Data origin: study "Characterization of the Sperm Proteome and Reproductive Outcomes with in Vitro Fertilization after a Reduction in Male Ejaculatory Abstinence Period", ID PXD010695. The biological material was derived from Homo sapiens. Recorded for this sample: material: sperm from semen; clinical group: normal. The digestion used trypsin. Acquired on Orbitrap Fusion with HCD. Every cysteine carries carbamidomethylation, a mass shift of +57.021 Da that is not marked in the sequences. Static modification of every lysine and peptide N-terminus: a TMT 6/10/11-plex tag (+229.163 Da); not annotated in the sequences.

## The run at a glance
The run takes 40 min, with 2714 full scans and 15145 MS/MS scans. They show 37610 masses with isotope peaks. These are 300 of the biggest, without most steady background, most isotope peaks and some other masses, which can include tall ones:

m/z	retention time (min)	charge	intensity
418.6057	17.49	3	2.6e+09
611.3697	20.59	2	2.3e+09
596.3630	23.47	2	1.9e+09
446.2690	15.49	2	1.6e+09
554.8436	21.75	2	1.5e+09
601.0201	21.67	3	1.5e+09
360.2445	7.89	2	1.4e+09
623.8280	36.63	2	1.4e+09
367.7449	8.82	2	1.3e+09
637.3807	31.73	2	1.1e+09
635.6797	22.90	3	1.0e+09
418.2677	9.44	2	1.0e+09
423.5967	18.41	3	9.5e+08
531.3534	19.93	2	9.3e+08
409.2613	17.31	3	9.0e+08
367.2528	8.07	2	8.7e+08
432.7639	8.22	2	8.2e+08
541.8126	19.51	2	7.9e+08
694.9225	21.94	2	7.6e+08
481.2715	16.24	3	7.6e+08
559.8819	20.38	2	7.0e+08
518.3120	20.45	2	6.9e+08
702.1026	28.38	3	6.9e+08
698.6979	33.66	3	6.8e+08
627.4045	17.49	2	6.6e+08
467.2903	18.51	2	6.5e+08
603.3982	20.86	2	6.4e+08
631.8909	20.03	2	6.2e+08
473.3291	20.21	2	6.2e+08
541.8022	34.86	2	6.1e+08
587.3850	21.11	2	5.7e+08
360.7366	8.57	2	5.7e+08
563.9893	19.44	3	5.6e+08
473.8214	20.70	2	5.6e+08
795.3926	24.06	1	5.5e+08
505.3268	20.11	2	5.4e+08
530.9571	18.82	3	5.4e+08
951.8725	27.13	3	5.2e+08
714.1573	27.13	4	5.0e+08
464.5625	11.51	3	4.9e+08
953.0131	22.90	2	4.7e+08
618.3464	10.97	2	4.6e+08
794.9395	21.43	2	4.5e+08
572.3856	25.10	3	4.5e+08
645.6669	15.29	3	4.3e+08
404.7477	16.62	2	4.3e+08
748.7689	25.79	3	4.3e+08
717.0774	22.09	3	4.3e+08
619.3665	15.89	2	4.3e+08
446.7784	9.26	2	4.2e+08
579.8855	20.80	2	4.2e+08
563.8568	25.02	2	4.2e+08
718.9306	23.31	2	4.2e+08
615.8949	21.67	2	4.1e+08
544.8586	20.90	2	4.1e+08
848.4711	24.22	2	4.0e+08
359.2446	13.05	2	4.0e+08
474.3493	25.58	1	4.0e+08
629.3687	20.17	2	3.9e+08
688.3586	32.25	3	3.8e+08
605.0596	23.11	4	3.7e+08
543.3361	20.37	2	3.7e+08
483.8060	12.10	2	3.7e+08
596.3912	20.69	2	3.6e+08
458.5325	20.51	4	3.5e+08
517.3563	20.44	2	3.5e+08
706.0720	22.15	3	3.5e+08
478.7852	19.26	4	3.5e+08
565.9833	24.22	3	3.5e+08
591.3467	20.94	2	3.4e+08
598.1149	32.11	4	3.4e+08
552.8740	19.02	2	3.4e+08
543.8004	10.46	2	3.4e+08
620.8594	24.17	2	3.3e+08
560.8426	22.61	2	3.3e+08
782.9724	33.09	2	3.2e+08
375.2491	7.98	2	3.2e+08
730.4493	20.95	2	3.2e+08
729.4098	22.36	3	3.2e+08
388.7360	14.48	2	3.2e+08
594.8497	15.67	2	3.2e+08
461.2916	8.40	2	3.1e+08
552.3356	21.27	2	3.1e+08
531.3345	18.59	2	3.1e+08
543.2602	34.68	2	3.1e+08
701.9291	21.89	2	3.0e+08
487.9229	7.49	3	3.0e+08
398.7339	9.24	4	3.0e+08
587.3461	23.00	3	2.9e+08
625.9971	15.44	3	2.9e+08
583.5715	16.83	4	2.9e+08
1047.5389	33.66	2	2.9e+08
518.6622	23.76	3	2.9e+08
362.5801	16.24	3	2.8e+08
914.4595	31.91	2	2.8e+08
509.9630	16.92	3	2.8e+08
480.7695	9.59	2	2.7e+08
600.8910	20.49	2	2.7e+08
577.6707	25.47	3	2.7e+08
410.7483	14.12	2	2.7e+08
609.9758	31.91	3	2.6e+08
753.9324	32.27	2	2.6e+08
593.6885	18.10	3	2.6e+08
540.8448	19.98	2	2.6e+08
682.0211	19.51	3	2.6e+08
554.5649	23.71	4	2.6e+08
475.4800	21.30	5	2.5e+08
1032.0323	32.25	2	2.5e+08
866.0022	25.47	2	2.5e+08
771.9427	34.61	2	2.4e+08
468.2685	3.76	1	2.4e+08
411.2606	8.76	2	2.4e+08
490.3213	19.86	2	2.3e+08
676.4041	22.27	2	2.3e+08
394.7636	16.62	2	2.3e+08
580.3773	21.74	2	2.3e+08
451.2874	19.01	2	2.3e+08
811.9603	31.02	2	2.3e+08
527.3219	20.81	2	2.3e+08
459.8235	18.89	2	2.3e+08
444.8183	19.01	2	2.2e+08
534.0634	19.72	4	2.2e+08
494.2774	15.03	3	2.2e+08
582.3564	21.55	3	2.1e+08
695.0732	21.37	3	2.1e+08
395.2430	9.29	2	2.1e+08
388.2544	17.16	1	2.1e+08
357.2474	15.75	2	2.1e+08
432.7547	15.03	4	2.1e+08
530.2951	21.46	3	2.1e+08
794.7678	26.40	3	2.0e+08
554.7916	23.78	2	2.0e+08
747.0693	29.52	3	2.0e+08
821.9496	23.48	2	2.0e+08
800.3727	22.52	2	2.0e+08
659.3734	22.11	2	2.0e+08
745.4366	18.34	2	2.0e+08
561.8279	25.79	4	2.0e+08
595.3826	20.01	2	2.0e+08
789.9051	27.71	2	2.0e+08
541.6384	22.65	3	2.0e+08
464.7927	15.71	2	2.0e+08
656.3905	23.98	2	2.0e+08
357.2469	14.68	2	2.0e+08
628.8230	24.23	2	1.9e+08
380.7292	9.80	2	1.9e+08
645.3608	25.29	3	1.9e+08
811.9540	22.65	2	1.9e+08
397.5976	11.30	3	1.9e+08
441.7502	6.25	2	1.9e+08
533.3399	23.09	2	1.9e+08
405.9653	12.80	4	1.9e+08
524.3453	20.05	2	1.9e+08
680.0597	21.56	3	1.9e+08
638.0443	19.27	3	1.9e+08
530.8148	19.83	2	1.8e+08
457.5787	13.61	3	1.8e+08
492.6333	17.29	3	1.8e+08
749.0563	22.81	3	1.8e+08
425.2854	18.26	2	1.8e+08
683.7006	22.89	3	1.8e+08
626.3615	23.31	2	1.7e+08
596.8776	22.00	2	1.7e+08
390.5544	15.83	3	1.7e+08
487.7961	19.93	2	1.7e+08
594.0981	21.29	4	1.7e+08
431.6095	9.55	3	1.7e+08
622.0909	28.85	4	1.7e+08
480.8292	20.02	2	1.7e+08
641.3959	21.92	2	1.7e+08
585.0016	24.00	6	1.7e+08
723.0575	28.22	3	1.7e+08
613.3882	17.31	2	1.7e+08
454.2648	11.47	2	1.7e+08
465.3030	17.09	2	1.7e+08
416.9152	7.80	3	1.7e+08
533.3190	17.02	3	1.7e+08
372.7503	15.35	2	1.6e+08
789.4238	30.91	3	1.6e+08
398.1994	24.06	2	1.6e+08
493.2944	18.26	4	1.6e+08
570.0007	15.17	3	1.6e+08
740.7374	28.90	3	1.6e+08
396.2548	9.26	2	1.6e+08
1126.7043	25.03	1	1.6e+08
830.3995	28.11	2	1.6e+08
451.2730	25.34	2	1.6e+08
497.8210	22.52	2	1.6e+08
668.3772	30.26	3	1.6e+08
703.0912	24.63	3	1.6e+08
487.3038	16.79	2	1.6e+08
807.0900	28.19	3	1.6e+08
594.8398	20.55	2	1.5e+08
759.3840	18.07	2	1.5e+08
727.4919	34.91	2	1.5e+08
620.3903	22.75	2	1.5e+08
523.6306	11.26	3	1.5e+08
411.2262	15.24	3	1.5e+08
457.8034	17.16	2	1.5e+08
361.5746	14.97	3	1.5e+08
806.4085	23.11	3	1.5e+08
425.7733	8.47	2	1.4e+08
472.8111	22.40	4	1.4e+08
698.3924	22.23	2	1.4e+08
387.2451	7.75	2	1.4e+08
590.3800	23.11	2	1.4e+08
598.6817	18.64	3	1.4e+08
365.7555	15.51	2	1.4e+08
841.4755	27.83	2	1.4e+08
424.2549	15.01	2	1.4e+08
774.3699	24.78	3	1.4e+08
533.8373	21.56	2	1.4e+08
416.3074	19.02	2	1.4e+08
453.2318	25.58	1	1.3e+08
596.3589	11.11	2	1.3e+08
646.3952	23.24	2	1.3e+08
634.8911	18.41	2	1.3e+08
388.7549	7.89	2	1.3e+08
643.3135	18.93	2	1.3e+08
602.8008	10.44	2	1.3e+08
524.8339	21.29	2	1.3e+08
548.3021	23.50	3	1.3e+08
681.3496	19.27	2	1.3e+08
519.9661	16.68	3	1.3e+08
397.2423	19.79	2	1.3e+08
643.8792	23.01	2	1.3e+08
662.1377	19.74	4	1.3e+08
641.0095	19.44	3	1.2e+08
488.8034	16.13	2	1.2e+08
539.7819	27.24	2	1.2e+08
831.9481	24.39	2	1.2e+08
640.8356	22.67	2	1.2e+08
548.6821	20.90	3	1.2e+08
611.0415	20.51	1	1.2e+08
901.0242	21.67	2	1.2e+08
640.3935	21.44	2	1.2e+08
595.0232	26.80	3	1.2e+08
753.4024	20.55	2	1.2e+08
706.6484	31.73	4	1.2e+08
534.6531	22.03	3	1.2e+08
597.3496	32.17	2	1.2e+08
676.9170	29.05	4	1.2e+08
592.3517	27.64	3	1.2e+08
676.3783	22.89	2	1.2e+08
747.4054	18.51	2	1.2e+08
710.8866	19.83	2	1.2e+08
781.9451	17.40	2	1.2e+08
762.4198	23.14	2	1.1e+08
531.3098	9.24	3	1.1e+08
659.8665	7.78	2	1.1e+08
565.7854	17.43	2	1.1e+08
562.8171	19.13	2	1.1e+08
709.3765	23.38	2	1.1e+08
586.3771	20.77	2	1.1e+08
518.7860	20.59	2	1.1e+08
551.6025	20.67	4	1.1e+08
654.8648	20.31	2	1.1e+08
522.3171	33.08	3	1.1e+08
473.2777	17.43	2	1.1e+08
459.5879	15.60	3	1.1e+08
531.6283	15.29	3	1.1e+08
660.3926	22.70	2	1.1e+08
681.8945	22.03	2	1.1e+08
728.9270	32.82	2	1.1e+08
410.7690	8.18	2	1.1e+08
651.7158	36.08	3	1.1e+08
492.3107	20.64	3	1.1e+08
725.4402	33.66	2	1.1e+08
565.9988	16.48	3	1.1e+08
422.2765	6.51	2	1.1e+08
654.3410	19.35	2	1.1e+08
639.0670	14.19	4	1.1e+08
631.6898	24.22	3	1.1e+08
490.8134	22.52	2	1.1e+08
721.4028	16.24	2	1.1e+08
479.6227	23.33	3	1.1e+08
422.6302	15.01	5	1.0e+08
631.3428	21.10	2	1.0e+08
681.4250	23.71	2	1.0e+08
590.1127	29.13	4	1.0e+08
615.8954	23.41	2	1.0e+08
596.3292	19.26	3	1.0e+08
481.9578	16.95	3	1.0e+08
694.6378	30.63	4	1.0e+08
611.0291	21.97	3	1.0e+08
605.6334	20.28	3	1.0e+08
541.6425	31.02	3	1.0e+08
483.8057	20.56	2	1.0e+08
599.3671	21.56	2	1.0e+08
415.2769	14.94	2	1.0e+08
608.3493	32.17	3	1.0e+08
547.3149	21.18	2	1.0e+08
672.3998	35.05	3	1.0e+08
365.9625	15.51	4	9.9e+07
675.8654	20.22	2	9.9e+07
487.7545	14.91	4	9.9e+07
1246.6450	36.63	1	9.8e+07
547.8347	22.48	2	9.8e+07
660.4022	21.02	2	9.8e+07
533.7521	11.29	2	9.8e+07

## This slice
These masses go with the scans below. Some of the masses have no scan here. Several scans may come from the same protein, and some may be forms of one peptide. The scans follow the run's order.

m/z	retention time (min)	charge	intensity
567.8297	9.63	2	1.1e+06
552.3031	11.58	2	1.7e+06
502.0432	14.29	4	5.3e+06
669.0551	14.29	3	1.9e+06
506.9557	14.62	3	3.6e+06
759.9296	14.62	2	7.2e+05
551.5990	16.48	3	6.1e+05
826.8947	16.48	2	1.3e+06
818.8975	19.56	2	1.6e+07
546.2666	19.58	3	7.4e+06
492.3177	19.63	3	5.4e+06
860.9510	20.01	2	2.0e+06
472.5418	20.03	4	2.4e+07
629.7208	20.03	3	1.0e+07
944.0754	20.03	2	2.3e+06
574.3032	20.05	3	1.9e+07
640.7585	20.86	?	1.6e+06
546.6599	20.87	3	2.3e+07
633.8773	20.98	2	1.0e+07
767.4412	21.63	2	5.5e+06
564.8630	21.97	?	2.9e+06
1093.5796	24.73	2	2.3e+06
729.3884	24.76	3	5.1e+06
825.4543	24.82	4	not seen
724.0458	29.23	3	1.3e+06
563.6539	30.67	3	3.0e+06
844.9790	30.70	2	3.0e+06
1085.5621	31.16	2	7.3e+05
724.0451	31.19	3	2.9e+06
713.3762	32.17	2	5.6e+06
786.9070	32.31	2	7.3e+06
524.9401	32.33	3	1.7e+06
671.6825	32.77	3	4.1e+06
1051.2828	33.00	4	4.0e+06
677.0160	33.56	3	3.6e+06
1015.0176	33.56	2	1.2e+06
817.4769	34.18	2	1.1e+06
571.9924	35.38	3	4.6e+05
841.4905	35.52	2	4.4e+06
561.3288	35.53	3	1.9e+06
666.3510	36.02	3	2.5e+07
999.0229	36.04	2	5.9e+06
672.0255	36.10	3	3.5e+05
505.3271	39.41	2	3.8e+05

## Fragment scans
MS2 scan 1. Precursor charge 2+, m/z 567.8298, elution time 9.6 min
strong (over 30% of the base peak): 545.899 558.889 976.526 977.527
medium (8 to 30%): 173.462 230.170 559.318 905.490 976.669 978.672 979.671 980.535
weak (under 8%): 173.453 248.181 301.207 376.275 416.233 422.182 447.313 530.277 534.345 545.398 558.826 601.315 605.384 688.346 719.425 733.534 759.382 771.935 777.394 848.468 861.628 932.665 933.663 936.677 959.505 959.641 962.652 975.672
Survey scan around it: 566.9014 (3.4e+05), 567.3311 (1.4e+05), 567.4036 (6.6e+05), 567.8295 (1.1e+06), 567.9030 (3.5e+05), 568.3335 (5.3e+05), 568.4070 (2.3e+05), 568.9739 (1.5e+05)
Peak annotations: y1 +K (376.275) | y2 +A (447.313) | y3 +S (534.345) | y4 +A (605.384) | y5 +N (719.425) | y6 +E (848.468) | b2 +GE (416.233) | b3 +N (530.277) | b4 +A (601.315) | b5 +S (688.346) | b6 +A (759.382) | precursor-H2O^2 (558.826) | precursor-NH3^2 (559.318) | tag ion (230.170)
Interpretation: GENASAK, 90%
Protein: CAP-Gly domain-containing linker protein 1 (CLIP1, P30622)

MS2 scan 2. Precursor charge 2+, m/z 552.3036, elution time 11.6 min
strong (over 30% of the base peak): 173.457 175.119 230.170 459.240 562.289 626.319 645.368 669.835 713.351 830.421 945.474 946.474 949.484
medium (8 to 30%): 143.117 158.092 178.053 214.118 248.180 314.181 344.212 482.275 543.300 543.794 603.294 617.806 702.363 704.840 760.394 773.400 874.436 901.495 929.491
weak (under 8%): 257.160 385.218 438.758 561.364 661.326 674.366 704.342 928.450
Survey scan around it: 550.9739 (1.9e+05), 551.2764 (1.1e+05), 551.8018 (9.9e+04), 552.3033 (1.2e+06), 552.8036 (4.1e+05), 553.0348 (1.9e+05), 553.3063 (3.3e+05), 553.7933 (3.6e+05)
Peak annotations: y1 +R (175.119) | y7 (645.368) | y8 +D (760.394) | b1 +N (344.212) | b2 +D (459.240) | b4 +GS (603.294) | b5 +V (702.363) | b6 +A (773.400) | b7 +G (830.421) | b8 +V (929.491) | y1-NH3 (158.092) | y2-NH3 (257.160) | y3-NH3 (314.181) | y4-NH3 (385.218) | a5 (674.366) | a8 (901.495) | precursor-H2O^2 (543.300) | precursor-NH3^2 (543.794) | tag ion (230.170)
Interpretation: NDGSVAGVR, 99%
Protein: CAP-Gly domain-containing linker protein 1 (CLIP1, P30622)

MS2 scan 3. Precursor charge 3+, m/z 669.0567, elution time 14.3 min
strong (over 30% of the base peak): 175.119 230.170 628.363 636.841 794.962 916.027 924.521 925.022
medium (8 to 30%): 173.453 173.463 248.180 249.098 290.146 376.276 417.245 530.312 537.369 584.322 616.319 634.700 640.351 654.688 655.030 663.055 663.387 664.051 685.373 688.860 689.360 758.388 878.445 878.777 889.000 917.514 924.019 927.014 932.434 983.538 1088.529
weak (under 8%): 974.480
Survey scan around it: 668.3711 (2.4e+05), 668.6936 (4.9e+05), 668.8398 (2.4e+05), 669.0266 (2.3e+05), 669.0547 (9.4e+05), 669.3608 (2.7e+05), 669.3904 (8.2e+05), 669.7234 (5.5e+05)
Peak annotations: y1 +R (175.119) | y3 +LE (417.245) | y8 (932.434) | b3^2 +EKK (537.369) | b8^2 (794.962) | b10^2 +LE (916.027) | y9-NH3^2 (636.841) | precursor-H2O^3 (663.055) | precursor-NH3^3 (663.387) | tag ion (230.170)
Interpretation: EKKPSESDLER, 85%
Protein: Dynein axonemal heavy chain 3 (DNAH3, Q8TD57)

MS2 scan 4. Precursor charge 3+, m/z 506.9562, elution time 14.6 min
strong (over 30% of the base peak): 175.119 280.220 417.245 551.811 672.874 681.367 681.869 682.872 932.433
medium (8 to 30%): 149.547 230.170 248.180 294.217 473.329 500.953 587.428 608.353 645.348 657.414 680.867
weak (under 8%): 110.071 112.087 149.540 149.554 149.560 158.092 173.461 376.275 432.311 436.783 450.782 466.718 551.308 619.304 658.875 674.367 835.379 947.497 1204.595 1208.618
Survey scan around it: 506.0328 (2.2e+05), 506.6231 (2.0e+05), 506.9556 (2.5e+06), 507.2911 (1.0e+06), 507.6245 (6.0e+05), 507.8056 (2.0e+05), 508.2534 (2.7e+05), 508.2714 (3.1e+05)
Relative to scan 3, this peptide measures about 486.30 Da lighter. Recurring here: scan 3's y1, y3 and y8. Shifted by that mass, divided by the ion's charge: that scan's b3^2 to 294.217 (b1^2 here), b8^2 to 551.811 (b6^2 here), b10^2 to 672.874 (b8^2 here).
Peak annotations: y1 +R (175.119) | y3 +LE (417.245) | y5 +SD (619.304) | y7 +SE (835.379) | y8 +P (932.433) | y8^2 (466.718) | b1 +K (587.428) | b1^2 (294.217) | b4^2 +PSE (450.782) | b6^2 +SD (551.811) | b7^2 +L (608.353) | b8^2 +E (672.874) | y1-NH3 (158.092) | precursor-H2O^3 (500.953) | immonium R-NH3 (112.087) | tag ion (230.170)
Interpretation: KPSESDLER, 99%
Protein: Dynein axonemal heavy chain 3 (DNAH3, Q8TD57)

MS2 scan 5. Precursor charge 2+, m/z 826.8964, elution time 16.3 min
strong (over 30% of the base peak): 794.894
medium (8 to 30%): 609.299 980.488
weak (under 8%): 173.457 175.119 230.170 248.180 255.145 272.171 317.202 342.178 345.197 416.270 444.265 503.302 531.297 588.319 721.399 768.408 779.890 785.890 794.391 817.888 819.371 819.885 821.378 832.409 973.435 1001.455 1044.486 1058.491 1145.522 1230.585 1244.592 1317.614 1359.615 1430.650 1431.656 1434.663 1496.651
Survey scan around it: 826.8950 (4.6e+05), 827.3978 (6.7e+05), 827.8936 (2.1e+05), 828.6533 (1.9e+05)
Peak annotations: y1 +R (175.119) | y2 +P (272.171) | y5 +SYS (609.299) | y7 +PD (821.378) | b1 +D (345.197) | b2 +V (444.265) | b3 +S (531.297) | b4 +G (588.319) | b6 +PM(ox) (832.409) | b8 +PD (1044.486) | y2-NH3 (255.145) | y3-NH3 (342.178) | y10-CH4SO (1058.491) | y11-CH4SO (1145.522) | y12-CH4SO (1244.592) | b6-CH4SO (768.408) | b8-CH4SO (980.488) | b10-CH4SO (1230.585) | b11-CH4SO (1317.614) | a1 (317.202) | a2 (416.270) | a3 (503.302) | precursor-CH4SO^2 (794.894) | precursor-H2O^2 (817.888) | tag ion (230.170)
Interpretation: DVSGPM(ox)PDSYSPR, 99%
Protein: Valine--tRNA ligase (VARS1, P26640)

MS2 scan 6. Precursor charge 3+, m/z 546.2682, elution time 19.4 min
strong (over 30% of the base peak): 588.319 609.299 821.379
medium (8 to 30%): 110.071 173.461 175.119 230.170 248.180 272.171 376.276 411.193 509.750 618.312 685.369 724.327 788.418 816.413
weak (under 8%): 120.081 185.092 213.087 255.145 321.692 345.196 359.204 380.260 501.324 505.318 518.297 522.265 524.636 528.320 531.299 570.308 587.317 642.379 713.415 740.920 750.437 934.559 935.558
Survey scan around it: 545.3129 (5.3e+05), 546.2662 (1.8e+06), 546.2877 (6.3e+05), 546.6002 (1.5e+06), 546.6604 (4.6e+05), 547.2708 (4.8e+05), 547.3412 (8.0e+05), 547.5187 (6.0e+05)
Against scan 5, this peptide measures about 16.00 Da lighter. Recurring here: scan 5's b1, b3, b4, y1, y2, y5 and y7. Shifted by that mass: scan 5's b6 to 816.413.
Peak annotations: y1 +R (175.119) | y2 +P (272.171) | y3 +S (359.204) | y4 +Y (522.265) | y5 +S (609.299) | y6 +D (724.327) | y7 +P (821.379) | y7^2 (411.193) | b1 +D (345.196) | b3 +VS (531.299) | b4 +G (588.319) | b5 +P (685.369) | b6 +M (816.413) | y2-NH3 (255.145) | b4-H2O (570.308) | a6 (788.418) | SP internal (185.092) | PD internal (213.087) | tag ion (230.170)
Interpretation: DVSGPMPDSYSPR, 99%
Protein: Valine--tRNA ligase (VARS1, P26640)

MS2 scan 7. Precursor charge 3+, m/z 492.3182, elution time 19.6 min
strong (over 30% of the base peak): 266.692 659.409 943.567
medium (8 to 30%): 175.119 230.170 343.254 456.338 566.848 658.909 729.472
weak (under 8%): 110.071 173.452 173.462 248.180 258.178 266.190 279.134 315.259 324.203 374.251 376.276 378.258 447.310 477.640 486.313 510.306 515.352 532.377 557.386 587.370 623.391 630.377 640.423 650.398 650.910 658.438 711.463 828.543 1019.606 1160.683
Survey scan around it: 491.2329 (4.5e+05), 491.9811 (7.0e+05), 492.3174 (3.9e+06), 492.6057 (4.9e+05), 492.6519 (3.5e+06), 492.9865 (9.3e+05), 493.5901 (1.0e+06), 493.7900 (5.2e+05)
Peak annotations: y1 +R (175.119) | y2 +K (532.377) | y2^2 (266.692) | y3^2 +D (324.203) | y7 (1019.606) | y7^2 (510.306) | y8^2 +I (566.848) | b1 +I (343.254) | b2 +I (456.338) | b3 +T (557.386) | b4 +T (658.438) | b5 +A (729.472) | b6 +V (828.543) | b7 +D (943.567) | b8^2 +K (650.910) | y2-NH3 (515.352) | y2-NH3^2 (258.178) | y3-NH3 (630.377) | b4-H2O (640.423) | b5-H2O (711.463) | a1 (315.259) | precursor-H2O^3 (486.313) | tag ion (230.170)
Interpretation: IITTAVDKR, 99%
Protein: Uridine-cytidine kinase-like 1 (UCKL1, Q9NWZ5)

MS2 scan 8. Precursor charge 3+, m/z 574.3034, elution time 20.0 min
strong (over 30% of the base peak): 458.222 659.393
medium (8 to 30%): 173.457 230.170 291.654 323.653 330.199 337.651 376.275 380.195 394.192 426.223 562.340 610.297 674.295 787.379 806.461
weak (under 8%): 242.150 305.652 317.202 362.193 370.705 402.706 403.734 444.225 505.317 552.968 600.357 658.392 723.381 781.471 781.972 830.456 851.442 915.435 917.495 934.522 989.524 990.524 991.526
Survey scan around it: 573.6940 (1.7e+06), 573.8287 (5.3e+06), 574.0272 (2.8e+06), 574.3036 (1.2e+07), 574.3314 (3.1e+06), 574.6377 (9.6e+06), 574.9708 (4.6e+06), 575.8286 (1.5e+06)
Peak annotations: y1 +K (376.275) | y2 +E (505.317) | y3 +G (562.340) | y4 +P (659.393) | y4^2 (330.199) | y5 +F (806.461) | y5^2 (403.734) | y6 +Q (934.522) | b3 +M(ox)CH (674.295) | b3^2 (337.651) | b4 +L (787.379) | b4^2 (394.192) | b5 +Q (915.435) | b5^2 (458.222) | y6-NH3 (917.495) | b3-CH4SO (610.297) | b4-CH4SO (723.381) | b5-CH4SO (851.442) | precursor-CH4SO^3 (552.968) | LQ internal (242.150) | tag ion (230.170)
Interpretation: M(ox)CHLQFPGEK, 99%
Protein: Prostate and testis expressed protein 1 (PATE1, Q8WXA2)

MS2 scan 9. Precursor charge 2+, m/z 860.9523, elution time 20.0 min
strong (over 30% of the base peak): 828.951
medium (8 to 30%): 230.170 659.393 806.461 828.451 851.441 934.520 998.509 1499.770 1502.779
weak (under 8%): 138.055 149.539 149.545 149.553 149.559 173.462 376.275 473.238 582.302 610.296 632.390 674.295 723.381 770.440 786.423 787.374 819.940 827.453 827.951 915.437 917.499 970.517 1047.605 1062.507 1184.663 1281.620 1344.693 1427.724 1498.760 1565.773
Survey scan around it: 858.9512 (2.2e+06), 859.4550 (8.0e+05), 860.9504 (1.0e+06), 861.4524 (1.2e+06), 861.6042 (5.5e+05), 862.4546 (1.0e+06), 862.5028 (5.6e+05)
Same neutral mass as scan 8, in a different charge state and at about the same time. The peaks in common include that scan's b3, b4, b5, y1, y4, y5 and y6.
Peak annotations: y1 +K (376.275) | y4 +PGE (659.393) | y5 +F (806.461) | y6 +Q (934.520) | y7 +L (1047.605) | y8 +H (1184.663) | y9 +C (1344.693) | b3 +M(ox)CH (674.295) | b4 +L (787.374) | b5 +Q (915.437) | b6 +F (1062.507) | y6-NH3 (917.499) | b2-CH4SO (473.238) | b3-CH4SO (610.296) | b4-CH4SO (723.381) | b5-CH4SO (851.441) | b6-CH4SO (998.509) | b9-CH4SO (1281.620) | precursor-CH4SO^2 (828.951) | tag ion (230.170)
Interpretation: M(ox)CHLQFPGEK, 99%
Protein: Prostate and testis expressed protein 1 (PATE1, Q8WXA2)

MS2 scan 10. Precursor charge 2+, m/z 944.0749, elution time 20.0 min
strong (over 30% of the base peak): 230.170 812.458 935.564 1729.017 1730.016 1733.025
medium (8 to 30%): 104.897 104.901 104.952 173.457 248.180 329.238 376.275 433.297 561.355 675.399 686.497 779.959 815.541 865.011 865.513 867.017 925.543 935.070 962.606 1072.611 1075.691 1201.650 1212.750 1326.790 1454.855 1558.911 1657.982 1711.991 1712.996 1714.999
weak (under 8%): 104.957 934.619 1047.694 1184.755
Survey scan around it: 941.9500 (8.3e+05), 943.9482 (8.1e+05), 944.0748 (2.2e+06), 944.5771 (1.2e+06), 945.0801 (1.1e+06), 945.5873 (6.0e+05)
Peak annotations: y1 +K (376.275) | y2 +G (433.297) | y3 +Q (561.355) | y4 +N (675.399) | y5 +H (812.458) | y6 +L (925.543) | y7 +F (1072.611) | y8 +E (1201.650) | y9 +K (1558.911) | y9^2 (779.959) | b1 +V (329.238) | b2 +K (686.497) | b3 +E (815.541) | b4 +F (962.606) | b5 +L (1075.691) | b6 +H (1212.750) | b7 +N (1326.790) | b8 +Q (1454.855) | a5 (1047.694) | a6 (1184.755) | precursor-H2O^2 (935.070) | precursor-NH3^2 (935.564) | tag ion (230.170)
Interpretation: VKEFLHNQGK, 99%
Protein: Aminopeptidase B (RNPEP, Q9H4A4)

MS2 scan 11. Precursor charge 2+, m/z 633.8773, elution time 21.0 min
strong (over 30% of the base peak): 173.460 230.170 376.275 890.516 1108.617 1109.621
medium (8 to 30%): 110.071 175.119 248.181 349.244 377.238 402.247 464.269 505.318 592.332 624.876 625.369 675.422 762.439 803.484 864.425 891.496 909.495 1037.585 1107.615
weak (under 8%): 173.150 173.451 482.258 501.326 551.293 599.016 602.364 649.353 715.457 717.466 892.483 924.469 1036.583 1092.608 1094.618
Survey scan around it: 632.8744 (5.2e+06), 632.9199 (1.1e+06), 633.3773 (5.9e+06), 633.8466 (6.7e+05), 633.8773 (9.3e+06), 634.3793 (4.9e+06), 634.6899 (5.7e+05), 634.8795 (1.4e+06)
Peak annotations: y1 +K (376.275) | y2 +E (505.318) | y4 +GL (675.422) | y5 +Q (803.484) | y5^2 (402.247) | y6 +S (890.516) | b1 +F (377.238) | b2 +S (464.269) | b3 +Q (592.332) | b4 +G (649.353) | b5 +L (762.439) | a1 (349.244) | precursor-H2O^2 (624.876) | precursor-NH3^2 (625.369) | tag ion (230.170)
Interpretation: FSQGLEK, 99%
Protein: Dynein axonemal heavy chain 3 (DNAH3, Q8TD57)

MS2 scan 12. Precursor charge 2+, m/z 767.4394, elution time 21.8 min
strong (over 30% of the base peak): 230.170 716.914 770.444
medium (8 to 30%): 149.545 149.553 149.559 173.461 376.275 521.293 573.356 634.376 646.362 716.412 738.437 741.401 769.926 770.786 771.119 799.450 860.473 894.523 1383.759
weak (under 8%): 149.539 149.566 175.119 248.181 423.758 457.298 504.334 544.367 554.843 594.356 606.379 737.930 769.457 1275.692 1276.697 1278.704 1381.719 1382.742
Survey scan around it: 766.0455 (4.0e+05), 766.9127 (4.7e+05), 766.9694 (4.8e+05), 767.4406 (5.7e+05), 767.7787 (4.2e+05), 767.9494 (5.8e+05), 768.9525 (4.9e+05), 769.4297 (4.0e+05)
Peak annotations: nothing assigned
Interpretation: no confident match

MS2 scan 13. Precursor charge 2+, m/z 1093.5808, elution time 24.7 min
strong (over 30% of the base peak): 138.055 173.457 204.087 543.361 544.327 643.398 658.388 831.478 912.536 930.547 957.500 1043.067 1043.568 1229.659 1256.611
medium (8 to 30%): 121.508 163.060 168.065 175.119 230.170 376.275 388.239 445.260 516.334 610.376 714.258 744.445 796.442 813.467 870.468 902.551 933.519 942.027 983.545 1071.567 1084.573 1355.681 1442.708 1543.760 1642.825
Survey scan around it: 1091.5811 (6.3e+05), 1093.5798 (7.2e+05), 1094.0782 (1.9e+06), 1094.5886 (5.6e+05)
Peak annotations: y1 +R (175.119) | y5 (543.361) | y6 +D (658.388) | y8 +PD (870.468) | y9 +S (957.500) | y12 +PSD (1256.611) | y13 +V (1355.681) | y14 +S (1442.708) | y15 +T (1543.760) | y16 +V (1642.825) | b2 +GT (388.239) | b3 +G (445.260) | b4 +V (544.327) | b5 +V (643.398) | b6 +T (744.445) | b7 +S (831.478) | b8 +V (930.547) | b11 +PSD (1229.659) | b7-H2O (813.467) | b8-H2O (912.536) | a4 (516.334) | a8 (902.551) | precursor-H2O^2 (1084.573) | tag ion (230.170)
Interpretation: GTGVVTSVPSDSPDDIAALR, 99%
Protein: Leucine--tRNA ligase, cytoplasmic (LARS1, Q9P2J5)

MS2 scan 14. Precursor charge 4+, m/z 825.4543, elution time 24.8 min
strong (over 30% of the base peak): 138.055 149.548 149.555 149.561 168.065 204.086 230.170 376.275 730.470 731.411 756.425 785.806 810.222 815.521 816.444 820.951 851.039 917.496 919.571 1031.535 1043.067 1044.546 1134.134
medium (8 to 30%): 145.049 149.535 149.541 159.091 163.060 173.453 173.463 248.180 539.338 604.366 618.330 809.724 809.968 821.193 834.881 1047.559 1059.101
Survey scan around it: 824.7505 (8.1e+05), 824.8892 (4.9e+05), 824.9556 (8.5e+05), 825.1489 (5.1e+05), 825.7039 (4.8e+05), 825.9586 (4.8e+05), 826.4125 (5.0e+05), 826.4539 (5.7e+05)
Peak annotations: y1 +K (376.275) | y9^2 (730.470) | y11^2 +GI (815.521) | y12^2 +A (851.039) | y13^2 +H (919.571) | y17^2 (1134.134) | y17^3 (756.425) | b4 (618.330) | b5 +L (731.411) | b6 +W (917.496) | b7 +N (1031.535) | b13^2 (834.881) | precursor-NH3^4 (820.951) | immonium W (159.091) | tag ion (230.170)
Interpretation: GETTLWNPGCDHAGIATQVVVEKK selected as M+1, 90%
Protein: Valine--tRNA ligase (VARS1, P26640)

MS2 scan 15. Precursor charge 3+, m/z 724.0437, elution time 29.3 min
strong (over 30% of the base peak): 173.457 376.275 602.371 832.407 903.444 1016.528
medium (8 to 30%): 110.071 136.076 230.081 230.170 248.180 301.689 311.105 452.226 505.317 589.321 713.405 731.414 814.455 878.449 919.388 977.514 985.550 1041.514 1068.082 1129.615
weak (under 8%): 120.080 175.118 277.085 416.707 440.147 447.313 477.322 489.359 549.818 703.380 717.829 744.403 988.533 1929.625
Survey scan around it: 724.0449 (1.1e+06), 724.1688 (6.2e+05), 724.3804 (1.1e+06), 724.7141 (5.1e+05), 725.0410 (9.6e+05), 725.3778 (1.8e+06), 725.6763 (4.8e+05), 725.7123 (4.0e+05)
Peak annotations: y1 +K (376.275) | y2 +E (505.317) | y3 +P (602.371) | y3^2 (301.689) | y4 +E (731.414) | y5 +M(ox) (878.449) | y6 +Y (1041.514) | b3 +MID (589.321) | b6 +AGD (832.407) | b7 +A (903.444) | b8 +L (1016.528) | b9 +I (1129.615) | y4-H2O (713.405) | y5-CH4SO (814.455) | y6-CH4SO (977.514) | a8 (988.533) | M(ox)E internal (277.085) | YM(ox) internal (311.105) | YM(ox)E internal (440.147) | immonium Y (136.076) | tag ion (230.170)
Interpretation: MIDAGDALIYM(ox)EPEK, 99%
Protein: Leucine--tRNA ligase, cytoplasmic (LARS1, Q9P2J5)

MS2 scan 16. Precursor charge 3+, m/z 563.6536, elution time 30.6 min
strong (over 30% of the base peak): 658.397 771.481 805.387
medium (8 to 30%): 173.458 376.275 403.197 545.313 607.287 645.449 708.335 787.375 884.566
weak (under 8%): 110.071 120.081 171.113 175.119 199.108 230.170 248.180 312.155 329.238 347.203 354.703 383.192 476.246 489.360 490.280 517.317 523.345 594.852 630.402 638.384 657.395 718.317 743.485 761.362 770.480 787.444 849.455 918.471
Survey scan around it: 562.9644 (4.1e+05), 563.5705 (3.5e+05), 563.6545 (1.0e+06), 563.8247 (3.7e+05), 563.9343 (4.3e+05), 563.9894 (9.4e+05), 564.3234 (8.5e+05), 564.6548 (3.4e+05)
Peak annotations: y1 +R (175.119) | y3 +TA (347.203) | y4 +E (476.246) | y5 +M (607.287) | y6 +T (708.335) | y7 +P (805.387) | y7^2 (403.197) | y8 +I (918.471) | b1 +V (329.238) | b3 +SE (545.313) | b4 +L (658.397) | b5 +I (771.481) | b6 +I (884.566) | y7-H2O (787.375) | a3 (517.317) | a4 (630.402) | a5 (743.485) | PT-CO internal (171.113) | PT internal (199.108) | tag ion (230.170)
Interpretation: VSELIIPTMETAR, 99%
Protein: Dynein axonemal heavy chain 3 (DNAH3, Q8TD57)

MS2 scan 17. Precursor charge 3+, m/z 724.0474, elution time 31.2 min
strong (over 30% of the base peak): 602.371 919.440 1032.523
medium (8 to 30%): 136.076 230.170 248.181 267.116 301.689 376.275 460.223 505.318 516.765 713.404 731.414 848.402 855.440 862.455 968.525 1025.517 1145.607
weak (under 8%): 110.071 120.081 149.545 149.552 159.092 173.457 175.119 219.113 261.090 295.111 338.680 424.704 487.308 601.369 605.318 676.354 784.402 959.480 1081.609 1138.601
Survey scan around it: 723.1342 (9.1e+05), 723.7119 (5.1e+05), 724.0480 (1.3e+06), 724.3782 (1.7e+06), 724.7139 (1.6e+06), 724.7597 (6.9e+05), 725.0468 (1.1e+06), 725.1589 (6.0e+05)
Same precursor as scan 15, but 2 min later. A modification may sit on another residue here, which would move the fragments between the two sites. Recurring here: that scan's y1, y2, y3, y3^2 and y4.
Peak annotations: y1 +K (376.275) | y2 +E (505.318) | y3 +P (602.371) | y3^2 (301.689) | y4 +E (731.414) | y5 +M (862.455) | y6 +Y (1025.517) | y7 +I (1138.601) | b3 +M(ox)ID (605.318) | b4 +A (676.354) | b6 +GD (848.402) | b7 +A (919.440) | b8 +L (1032.523) | b9 +I (1145.607) | y2-H2O (487.308) | y4-H2O (713.404) | b6-CH4SO (784.402) | b7-CH4SO (855.440) | b8-CH4SO (968.525) | b9-CH4SO (1081.609) | ME internal (261.090) | YM-CO internal (267.116) | YM internal (295.111) | immonium Y (136.076) | tag ion (230.170)
Interpretation: M(ox)IDAGDALIYMEPEK, 99%
Protein: Leucine--tRNA ligase, cytoplasmic (LARS1, Q9P2J5)

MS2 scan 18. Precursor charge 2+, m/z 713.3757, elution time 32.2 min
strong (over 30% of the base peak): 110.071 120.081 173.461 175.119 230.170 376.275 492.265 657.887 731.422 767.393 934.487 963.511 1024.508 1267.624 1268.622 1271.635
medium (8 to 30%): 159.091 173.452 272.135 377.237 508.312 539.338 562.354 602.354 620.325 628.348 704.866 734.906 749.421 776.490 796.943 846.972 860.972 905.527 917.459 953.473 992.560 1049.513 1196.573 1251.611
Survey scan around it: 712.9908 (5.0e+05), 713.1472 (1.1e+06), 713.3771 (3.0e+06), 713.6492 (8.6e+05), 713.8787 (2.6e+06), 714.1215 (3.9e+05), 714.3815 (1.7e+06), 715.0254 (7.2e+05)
Peak annotations: y1 +R (175.119) | y7 (934.487) | y8 +D (1049.513) | b1 +F (377.237) | b2 +D (492.265) | b3 +Q (620.325) | b4 +F (767.393) | b5 +W (953.473) | b6 +A (1024.508) | y2-NH3 (272.135) | y7-NH3 (917.459) | precursor-NH3^2 (704.866) | immonium F (120.081) | immonium W (159.091) | tag ion (230.170)
Interpretation: FDQFWAINR, 99%
Protein: Autophagy protein 5 (ATG5, Q9H1Y0)

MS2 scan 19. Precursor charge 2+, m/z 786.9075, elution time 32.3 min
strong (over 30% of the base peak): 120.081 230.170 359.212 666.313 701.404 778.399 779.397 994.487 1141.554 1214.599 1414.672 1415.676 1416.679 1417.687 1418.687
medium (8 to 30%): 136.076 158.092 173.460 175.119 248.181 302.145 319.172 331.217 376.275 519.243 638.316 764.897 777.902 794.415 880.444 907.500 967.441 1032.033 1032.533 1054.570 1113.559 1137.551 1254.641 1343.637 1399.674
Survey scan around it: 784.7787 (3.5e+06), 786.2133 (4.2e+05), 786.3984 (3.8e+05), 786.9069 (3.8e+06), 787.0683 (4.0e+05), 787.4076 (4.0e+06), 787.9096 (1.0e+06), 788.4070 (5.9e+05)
Peak annotations: y1 +R (175.119) | y3 +SG (319.172) | y7 (794.415) | y8 +I (907.500) | y9 +F (1054.570) | y10 +C (1214.599) | b1 +E (359.212) | b2 +C (519.243) | b3 +F (666.313) | b4 +I (779.397) | b5 +T (880.444) | b6 +N (994.487) | b7 +F (1141.554) | b8 +I (1254.641) | y1-NH3 (158.092) | y3-NH3 (302.145) | a1 (331.217) | a3 (638.316) | a7 (1113.559) | precursor-H2O^2 (777.902) | precursor-NH3^2 (778.399) | immonium F (120.081) | tag ion (230.170)
Interpretation: ECFITNFISGR, 99%
Protein: Sterile alpha motif domain-containing protein 15 (SAMD15, Q9P1V8)

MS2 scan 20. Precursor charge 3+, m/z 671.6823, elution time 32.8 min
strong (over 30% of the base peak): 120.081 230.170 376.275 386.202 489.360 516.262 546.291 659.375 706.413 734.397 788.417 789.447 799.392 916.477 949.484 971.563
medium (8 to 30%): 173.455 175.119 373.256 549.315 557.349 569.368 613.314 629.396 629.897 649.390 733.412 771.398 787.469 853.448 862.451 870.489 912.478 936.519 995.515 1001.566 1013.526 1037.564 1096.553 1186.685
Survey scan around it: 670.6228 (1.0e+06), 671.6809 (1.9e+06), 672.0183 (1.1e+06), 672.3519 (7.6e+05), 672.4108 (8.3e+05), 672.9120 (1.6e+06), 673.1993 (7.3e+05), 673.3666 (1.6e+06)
Peak annotations: y1 +K (376.275) | y2 +L (489.360) | y3 +C (649.390) | y4 +G (706.413) | y5 +M(ox) (853.448) | b3 +DGN (516.262) | b4 +P (613.314) | b5 +W (799.392) | b6 +L (912.478) | b7 +T (1013.526) | y5-CH4SO (789.447) | y6-CH4SO (936.519) | y7-CH4SO (1037.564) | b7-H2O (995.515) | a5 (771.398) | immonium F (120.081) | tag ion (230.170)
Interpretation: DGNPWLTFM(ox)GCLK, 99%
Protein: Prostate and testis expressed protein 1 (PATE1, Q8WXA2)

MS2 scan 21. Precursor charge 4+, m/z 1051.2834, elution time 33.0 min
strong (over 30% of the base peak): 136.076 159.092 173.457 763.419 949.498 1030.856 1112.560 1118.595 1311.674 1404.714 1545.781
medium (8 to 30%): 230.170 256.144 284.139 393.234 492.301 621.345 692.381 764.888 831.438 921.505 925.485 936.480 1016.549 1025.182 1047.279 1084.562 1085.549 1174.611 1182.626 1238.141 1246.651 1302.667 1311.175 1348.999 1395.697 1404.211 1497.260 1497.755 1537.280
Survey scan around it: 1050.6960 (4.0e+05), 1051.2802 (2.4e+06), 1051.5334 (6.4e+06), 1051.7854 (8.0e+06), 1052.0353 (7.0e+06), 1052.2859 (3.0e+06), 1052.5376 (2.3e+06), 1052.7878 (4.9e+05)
Peak annotations: y9 (925.485) | y16^2 (1016.549) | y18^2 +GF (1118.595) | y19^2 +Q (1182.626) | y20^2 +Q (1246.651) | y20^3 (831.438) | y21^2 +E (1311.175) | y22^2 +W (1404.211) | y22^3 (936.480) | y23^2 +W (1497.260) | y24^2 +P (1545.781) | y24^3 (1030.856) | b1 +Y (393.234) | b2 +V (492.301) | b3 +E (621.345) | b4 +A (692.381) | b5 +A (763.419) | b6 +W (949.498) | b7 +Y (1112.560) | b9 +PW (1395.697) | y20-NH3^2 (1238.141) | y21-NH3^2 (1302.667) | y24-NH3^2 (1537.280) | a6 (921.505) | a7 (1084.562) | PW-CO internal (256.144) | PW internal (284.139) | immonium Y (136.076) | immonium W (159.092) | tag ion (230.170) | y21^2+i (1311.674) | y22^2+i (1404.714) | y23^2+i (1497.755)
Interpretation: YVEAAWYPWWEQQGFFKPEYGRPNVSAANPR, 99%
Protein: Valine--tRNA ligase (VARS1, P26640)

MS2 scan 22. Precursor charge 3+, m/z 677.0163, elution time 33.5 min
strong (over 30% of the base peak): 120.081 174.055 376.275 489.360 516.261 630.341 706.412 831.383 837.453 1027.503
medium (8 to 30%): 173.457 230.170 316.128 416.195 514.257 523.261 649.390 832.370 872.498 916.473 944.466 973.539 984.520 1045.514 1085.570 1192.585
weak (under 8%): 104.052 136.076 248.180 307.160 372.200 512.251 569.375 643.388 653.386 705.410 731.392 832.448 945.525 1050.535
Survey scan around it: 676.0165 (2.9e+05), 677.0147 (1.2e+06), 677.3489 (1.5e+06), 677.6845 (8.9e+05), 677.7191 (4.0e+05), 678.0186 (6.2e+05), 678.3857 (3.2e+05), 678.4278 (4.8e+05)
Compared with scan 20, the neutral mass is about 16.00 Da heavier. Recurring here: that scan's b3, y1, y2, y3 and y4.
Peak annotations: y1 +K (376.275) | y2 +L (489.360) | y3 +C (649.390) | y4 +G (706.412) | y5 +M (837.453) | y6 +F (984.520) | y7 +T (1085.570) | b3 +DGN (516.261) | b5 +PW(diox) (831.383) | b6 +L (944.466) | b7 +T (1045.514) | b8 +F (1192.585) | b7-H2O (1027.503) | a6 (916.473) | PW(diox) internal (316.128) | immonium M (104.052) | immonium F (120.081) | tag ion (230.170)
Interpretation: DGNPW(diox)LTFMGCLK, 90%
Protein: Prostate and testis expressed protein 1 (PATE1, Q8WXA2)

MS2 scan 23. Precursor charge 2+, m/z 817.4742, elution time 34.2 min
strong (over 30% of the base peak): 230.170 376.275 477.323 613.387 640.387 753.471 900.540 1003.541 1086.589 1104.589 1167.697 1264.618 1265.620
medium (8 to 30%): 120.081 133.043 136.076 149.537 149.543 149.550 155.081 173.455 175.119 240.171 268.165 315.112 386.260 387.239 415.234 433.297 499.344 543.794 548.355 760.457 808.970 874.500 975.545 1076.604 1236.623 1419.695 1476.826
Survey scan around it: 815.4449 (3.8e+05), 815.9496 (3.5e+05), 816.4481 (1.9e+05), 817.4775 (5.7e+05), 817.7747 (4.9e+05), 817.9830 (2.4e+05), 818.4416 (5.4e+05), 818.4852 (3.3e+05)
Peak annotations: y1 +R (175.119) | y4 +FII (548.355) | y9 (1076.604) | b8 (1086.589) | precursor-NH3^2 (808.970) | immonium F (120.081) | tag ion (230.170)
Interpretation: NTLSLVNDFIIR, 90%
Protein: Isoform Alpha of Pancreatic secretory granule membrane major glycoprotein GP2 (GP2, P55259-3) (or a close relative)

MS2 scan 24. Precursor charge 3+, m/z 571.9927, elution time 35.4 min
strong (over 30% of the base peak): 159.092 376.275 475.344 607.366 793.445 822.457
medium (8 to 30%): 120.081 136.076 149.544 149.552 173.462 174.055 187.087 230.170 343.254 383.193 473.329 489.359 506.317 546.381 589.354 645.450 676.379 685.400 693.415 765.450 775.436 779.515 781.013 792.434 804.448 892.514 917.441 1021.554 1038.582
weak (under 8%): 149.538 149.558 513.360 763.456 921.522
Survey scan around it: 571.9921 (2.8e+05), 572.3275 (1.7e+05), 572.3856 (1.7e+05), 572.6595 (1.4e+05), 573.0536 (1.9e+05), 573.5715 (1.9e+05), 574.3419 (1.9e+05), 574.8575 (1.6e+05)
Peak annotations: y1 +K (376.275) | y2 +V (475.344) | y3 +W(diox) (693.415) | y4 +E (822.457) | y5 +V (921.522) | b1 +L (343.254) | b2 +Y (506.317) | b3 +T (607.366) | b4 +W (793.445) | b5 +V (892.514) | b6 +E (1021.554) | y4-H2O (804.448) | b3-H2O (589.354) | b4-H2O (775.436) | a4 (765.450) | immonium Y (136.076) | immonium W (159.092) | tag ion (230.170)
Interpretation: LYTWVEW(diox)VK, 90%
Protein: Leucine--tRNA ligase, cytoplasmic (LARS1, Q9P2J5)

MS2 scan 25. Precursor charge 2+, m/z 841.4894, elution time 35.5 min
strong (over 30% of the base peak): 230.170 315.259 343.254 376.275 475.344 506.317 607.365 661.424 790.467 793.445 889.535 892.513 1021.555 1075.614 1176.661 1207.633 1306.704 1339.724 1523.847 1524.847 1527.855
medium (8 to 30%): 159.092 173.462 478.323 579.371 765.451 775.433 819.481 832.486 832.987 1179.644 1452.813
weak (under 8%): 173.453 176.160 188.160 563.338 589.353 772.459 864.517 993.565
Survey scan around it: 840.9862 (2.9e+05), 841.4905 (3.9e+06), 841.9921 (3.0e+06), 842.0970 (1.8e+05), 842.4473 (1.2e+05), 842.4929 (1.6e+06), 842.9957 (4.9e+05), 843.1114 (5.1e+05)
Against scan 24, this peptide measures about 31.99 Da lighter. The peaks in common include scan 24's b1, b2, b3, b4, b5, b6, y1 and y2. Moved by the same mass: that scan's y3 to 661.424, y4 to 790.467, y5 to 889.535.
Peak annotations: y1 +K (376.275) | y2 +V (475.344) | y3 +W (661.424) | y4 +E (790.467) | y5 +V (889.535) | y6 +W (1075.614) | y7 +T (1176.661) | y8 +Y (1339.724) | b1 +L (343.254) | b2 +Y (506.317) | b3 +T (607.365) | b4 +W (793.445) | b5 +V (892.513) | b6 +E (1021.555) | b7 +W (1207.633) | b8 +V (1306.704) | y4-H2O (772.459) | b3-H2O (589.353) | b4-H2O (775.433) | a1 (315.259) | a2 (478.323) | a3 (579.371) | a4 (765.451) | a5 (864.517) | a6 (993.565) | a7 (1179.644) | precursor-H2O^2 (832.486) | immonium W (159.092) | tag ion (230.170) | precursor-H2O^2+i (832.987)
Interpretation: LYTWVEWVK, 99%
Protein: Leucine--tRNA ligase, cytoplasmic (LARS1, Q9P2J5)

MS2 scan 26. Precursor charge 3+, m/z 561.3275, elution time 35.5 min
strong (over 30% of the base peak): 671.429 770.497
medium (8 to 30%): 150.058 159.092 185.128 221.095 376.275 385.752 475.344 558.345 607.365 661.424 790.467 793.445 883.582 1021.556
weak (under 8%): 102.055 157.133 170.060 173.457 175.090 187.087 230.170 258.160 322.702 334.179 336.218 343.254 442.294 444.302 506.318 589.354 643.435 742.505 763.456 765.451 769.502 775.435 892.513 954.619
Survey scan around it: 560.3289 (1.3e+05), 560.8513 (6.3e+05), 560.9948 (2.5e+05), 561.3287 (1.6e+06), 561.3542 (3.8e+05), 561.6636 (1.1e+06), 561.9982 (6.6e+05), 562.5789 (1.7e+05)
The same neutral mass as scan 25, at another charge and at about the same time. Recurring here: that scan's b3, b4, b5, b6, y1, y2, y3 and y4.
Peak annotations: y1 +K (376.275) | y2 +V (475.344) | y3 +W (661.424) | y4 +E (790.467) | b1 +L (343.254) | b2 +Y (506.318) | b3 +T (607.365) | b4 +W (793.445) | b5 +V (892.513) | b6 +E (1021.556) | y3-NH3^2 (322.702) | b3-H2O (589.354) | b4-H2O (775.435) | a4 (765.451) | immonium E (102.055) | immonium W (159.092) | tag ion (230.170)
Interpretation: LYTWVEWVK, 99%
Protein: Leucine--tRNA ligase, cytoplasmic (LARS1, Q9P2J5)

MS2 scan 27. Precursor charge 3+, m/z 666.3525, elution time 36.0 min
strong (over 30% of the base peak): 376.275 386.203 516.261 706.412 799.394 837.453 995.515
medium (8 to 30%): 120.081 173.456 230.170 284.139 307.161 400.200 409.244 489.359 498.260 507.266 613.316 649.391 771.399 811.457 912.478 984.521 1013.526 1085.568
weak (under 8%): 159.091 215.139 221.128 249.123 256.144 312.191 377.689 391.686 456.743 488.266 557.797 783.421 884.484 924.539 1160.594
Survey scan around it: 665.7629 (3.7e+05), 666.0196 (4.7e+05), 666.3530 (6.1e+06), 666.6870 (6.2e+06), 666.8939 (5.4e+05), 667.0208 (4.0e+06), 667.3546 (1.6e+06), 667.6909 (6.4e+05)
Compared with scan 20, the neutral mass is about 15.99 Da lighter. Shared peaks include scan 20's b4, b5, b6, b7, y1, y2, y3 and y4. Moved by the same mass: scan 20's y5 to 837.453.
Peak annotations: y1 +K (376.275) | y2 +L (489.359) | y3 +C (649.391) | y4 +G (706.412) | y5 +M (837.453) | y6 +F (984.521) | y7 +T (1085.568) | b3 +DGN (516.261) | b4 +P (613.316) | b5 +W (799.394) | b6 +L (912.478) | b7 +T (1013.526) | b8 +F (1160.594) | b7-H2O (995.515) | a3 (488.266) | a5 (771.399) | a6 (884.484) | LT internal (215.139) | TF-CO internal (221.128) | TF internal (249.123) | PW-CO internal (256.144) | PW internal (284.139) | immonium F (120.081) | immonium W (159.091) | tag ion (230.170)
Interpretation: DGNPWLTFMGCLK, 99%
Protein: Prostate and testis expressed protein 1 (PATE1, Q8WXA2)

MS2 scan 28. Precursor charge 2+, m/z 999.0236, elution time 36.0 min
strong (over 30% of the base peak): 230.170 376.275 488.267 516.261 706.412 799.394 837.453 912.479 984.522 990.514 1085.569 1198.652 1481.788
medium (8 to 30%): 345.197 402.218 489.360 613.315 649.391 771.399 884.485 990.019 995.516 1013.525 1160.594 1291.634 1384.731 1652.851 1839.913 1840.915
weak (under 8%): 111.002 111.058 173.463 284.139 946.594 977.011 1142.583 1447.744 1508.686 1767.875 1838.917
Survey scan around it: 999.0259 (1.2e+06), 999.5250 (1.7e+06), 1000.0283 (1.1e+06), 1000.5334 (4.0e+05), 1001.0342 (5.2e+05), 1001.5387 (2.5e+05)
The same neutral mass as scan 27, at another charge and at about the same time. Shared peaks include that scan's b8, y1, y2, y3, y4, y5, y6 and y7.
Peak annotations: y1 +K (376.275) | y2 +L (489.360) | y3 +C (649.391) | y4 +G (706.412) | y5 +M (837.453) | y6 +F (984.522) | y7 +T (1085.569) | y8 +L (1198.652) | y9 +W (1384.731) | y10 +P (1481.788) | y12 +GN (1652.851) | b1 +D (345.197) | b2 +G (402.218) | b3 +N (516.261) | b4 +P (613.315) | b5 +W (799.394) | b6 +L (912.479) | b7 +T (1013.525) | b8 +F (1160.594) | b9 +M (1291.634) | b11 +GC (1508.686) | b7-H2O (995.516) | b8-H2O (1142.583) | a3 (488.267) | a5 (771.399) | a6 (884.485) | precursor-H2O^2 (990.019) | precursor-NH3^2 (990.514) | PW internal (284.139) | tag ion (230.170)
Interpretation: DGNPWLTFMGCLK, 99%
Protein: Prostate and testis expressed protein 1 (PATE1, Q8WXA2)

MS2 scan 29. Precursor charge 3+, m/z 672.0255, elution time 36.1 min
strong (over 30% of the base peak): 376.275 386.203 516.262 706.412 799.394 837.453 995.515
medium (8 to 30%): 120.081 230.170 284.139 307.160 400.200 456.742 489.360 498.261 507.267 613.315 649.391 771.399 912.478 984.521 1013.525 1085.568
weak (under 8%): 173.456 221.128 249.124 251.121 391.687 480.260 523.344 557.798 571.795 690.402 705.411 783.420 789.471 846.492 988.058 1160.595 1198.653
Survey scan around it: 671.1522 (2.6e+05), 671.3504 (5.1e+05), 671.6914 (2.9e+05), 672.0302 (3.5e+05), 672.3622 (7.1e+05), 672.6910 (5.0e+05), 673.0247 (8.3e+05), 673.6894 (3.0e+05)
Peak annotations: y1 +K (376.275) | y2 +L (489.360) | y3 +C (649.391) | y4 +G (706.412) | b3 +DGN (516.262) | b4 +P (613.315) | b5 +W (799.394) | b6 +L (912.478) | b7 +T (1013.525) | b8 +F (1160.595) | b7-H2O (995.515) | a5 (771.399) | TF-CO internal (221.128) | TF internal (249.124) | PW internal (284.139) | immonium F (120.081) | tag ion (230.170)
Interpretation: DGNPWLTFM(ox)GCLK selected as M+1, 90%
Protein: Prostate and testis expressed protein 1 (PATE1, Q8WXA2)

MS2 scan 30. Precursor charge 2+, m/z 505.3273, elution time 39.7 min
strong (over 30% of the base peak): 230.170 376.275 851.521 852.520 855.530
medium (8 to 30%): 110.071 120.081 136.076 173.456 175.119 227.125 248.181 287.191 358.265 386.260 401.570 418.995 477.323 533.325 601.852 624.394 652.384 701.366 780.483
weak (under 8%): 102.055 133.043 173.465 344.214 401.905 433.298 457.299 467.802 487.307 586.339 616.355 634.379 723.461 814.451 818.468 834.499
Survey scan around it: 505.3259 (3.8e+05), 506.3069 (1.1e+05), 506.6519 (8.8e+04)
Peak annotations: nothing assigned
Interpretation: unidentified

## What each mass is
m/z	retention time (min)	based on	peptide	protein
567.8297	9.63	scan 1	GENASAK	CLIP1
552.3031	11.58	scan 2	NDGSVAGVR	CLIP1
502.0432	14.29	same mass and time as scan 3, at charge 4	EKKPSESDLER	DNAH3
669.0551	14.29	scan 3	EKKPSESDLER	DNAH3
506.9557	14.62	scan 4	KPSESDLER	DNAH3
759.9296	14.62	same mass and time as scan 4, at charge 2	KPSESDLER	DNAH3
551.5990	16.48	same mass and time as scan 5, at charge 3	DVSGPM(ox)PDSYSPR	VARS1
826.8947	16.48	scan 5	DVSGPM(ox)PDSYSPR	VARS1
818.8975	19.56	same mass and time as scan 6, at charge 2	DVSGPMPDSYSPR	VARS1
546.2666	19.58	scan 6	DVSGPMPDSYSPR	VARS1
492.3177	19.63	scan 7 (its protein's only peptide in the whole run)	IITTAVDKR	UCKL1 (rests on one peptide)
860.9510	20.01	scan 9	M(ox)CHLQFPGEK	PATE1
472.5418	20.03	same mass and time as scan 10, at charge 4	VKEFLHNQGK	RNPEP
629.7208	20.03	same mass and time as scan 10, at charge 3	VKEFLHNQGK	RNPEP
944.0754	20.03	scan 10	VKEFLHNQGK	RNPEP
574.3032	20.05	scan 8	M(ox)CHLQFPGEK	PATE1
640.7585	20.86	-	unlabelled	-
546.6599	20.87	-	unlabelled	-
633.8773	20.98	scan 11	FSQGLEK	DNAH3
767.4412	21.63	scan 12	unlabelled	-
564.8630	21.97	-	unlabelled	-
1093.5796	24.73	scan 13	GTGVVTSVPSDSPDDIAALR	LARS1
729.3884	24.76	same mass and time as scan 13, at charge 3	GTGVVTSVPSDSPDDIAALR	LARS1
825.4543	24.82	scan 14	GETTLWNPGCDHAGIATQVVVEKK selected as M+1	VARS1
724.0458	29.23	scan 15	MIDAGDALIYM(ox)EPEK	LARS1
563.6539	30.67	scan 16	VSELIIPTMETAR	DNAH3
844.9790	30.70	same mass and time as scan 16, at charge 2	VSELIIPTMETAR	DNAH3
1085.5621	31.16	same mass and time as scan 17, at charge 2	M(ox)IDAGDALIYMEPEK	LARS1
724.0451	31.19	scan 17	M(ox)IDAGDALIYMEPEK	LARS1
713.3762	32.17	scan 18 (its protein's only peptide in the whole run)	FDQFWAINR	ATG5 (rests on one peptide)
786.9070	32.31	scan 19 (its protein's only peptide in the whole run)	ECFITNFISGR	SAMD15 (rests on one peptide)
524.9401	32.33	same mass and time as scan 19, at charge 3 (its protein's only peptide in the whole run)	ECFITNFISGR	SAMD15 (rests on one peptide)
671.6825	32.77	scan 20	DGNPWLTFM(ox)GCLK	PATE1
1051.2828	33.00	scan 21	YVEAAWYPWWEQQGFFKPEYGRPNVSAANPR	VARS1
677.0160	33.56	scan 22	DGNPW(diox)LTFMGCLK	PATE1
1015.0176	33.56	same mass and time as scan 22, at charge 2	DGNPW(diox)LTFMGCLK	PATE1
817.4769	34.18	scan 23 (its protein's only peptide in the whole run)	NTLSLVNDFIIR	GP2 (or a close relative) (rests on one peptide)
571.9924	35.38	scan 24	LYTWVEW(diox)VK	LARS1
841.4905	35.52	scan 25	LYTWVEWVK	LARS1
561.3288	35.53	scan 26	LYTWVEWVK	LARS1
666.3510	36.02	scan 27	DGNPWLTFMGCLK	PATE1
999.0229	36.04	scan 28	DGNPWLTFMGCLK	PATE1
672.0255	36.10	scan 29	DGNPWLTFM(ox)GCLK selected as M+1	PATE1
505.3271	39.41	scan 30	unlabelled	-

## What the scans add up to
- Scans 1 and 2: 2 peptides of CAP-Gly domain-containing linker protein 1 (CLIP1, P30622). These scans cover residues 99-107 and 1261-1267 of its 1438 residues.
- Scans 3, 4, 11 and 16: 4 peptides of Dynein axonemal heavy chain 3 (DNAH3, Q8TD57). These scans cover residues 223-233, 2043-2055 and 3466-3472 of its 4116 residues.
- Scans 5, 6, 14 and 21: 3 peptides of Valine--tRNA ligase (VARS1, P26640). These scans cover residues 291-334 and 372-395 of its 1264 residues.
- Scans 8, 9, 20, 22, 27, 28 and 29: 2 peptides of Prostate and testis expressed protein 1 (PATE1, Q8WXA2). These scans cover residues 50-59 and 84-96 of its 126 residues.
- Scans 13, 15, 17, 24, 25 and 26: 3 peptides of Leucine--tRNA ligase, cytoplasmic (LARS1, Q9P2J5). These scans cover residues 385-404, 498-512 and 767-775 of its 1176 residues.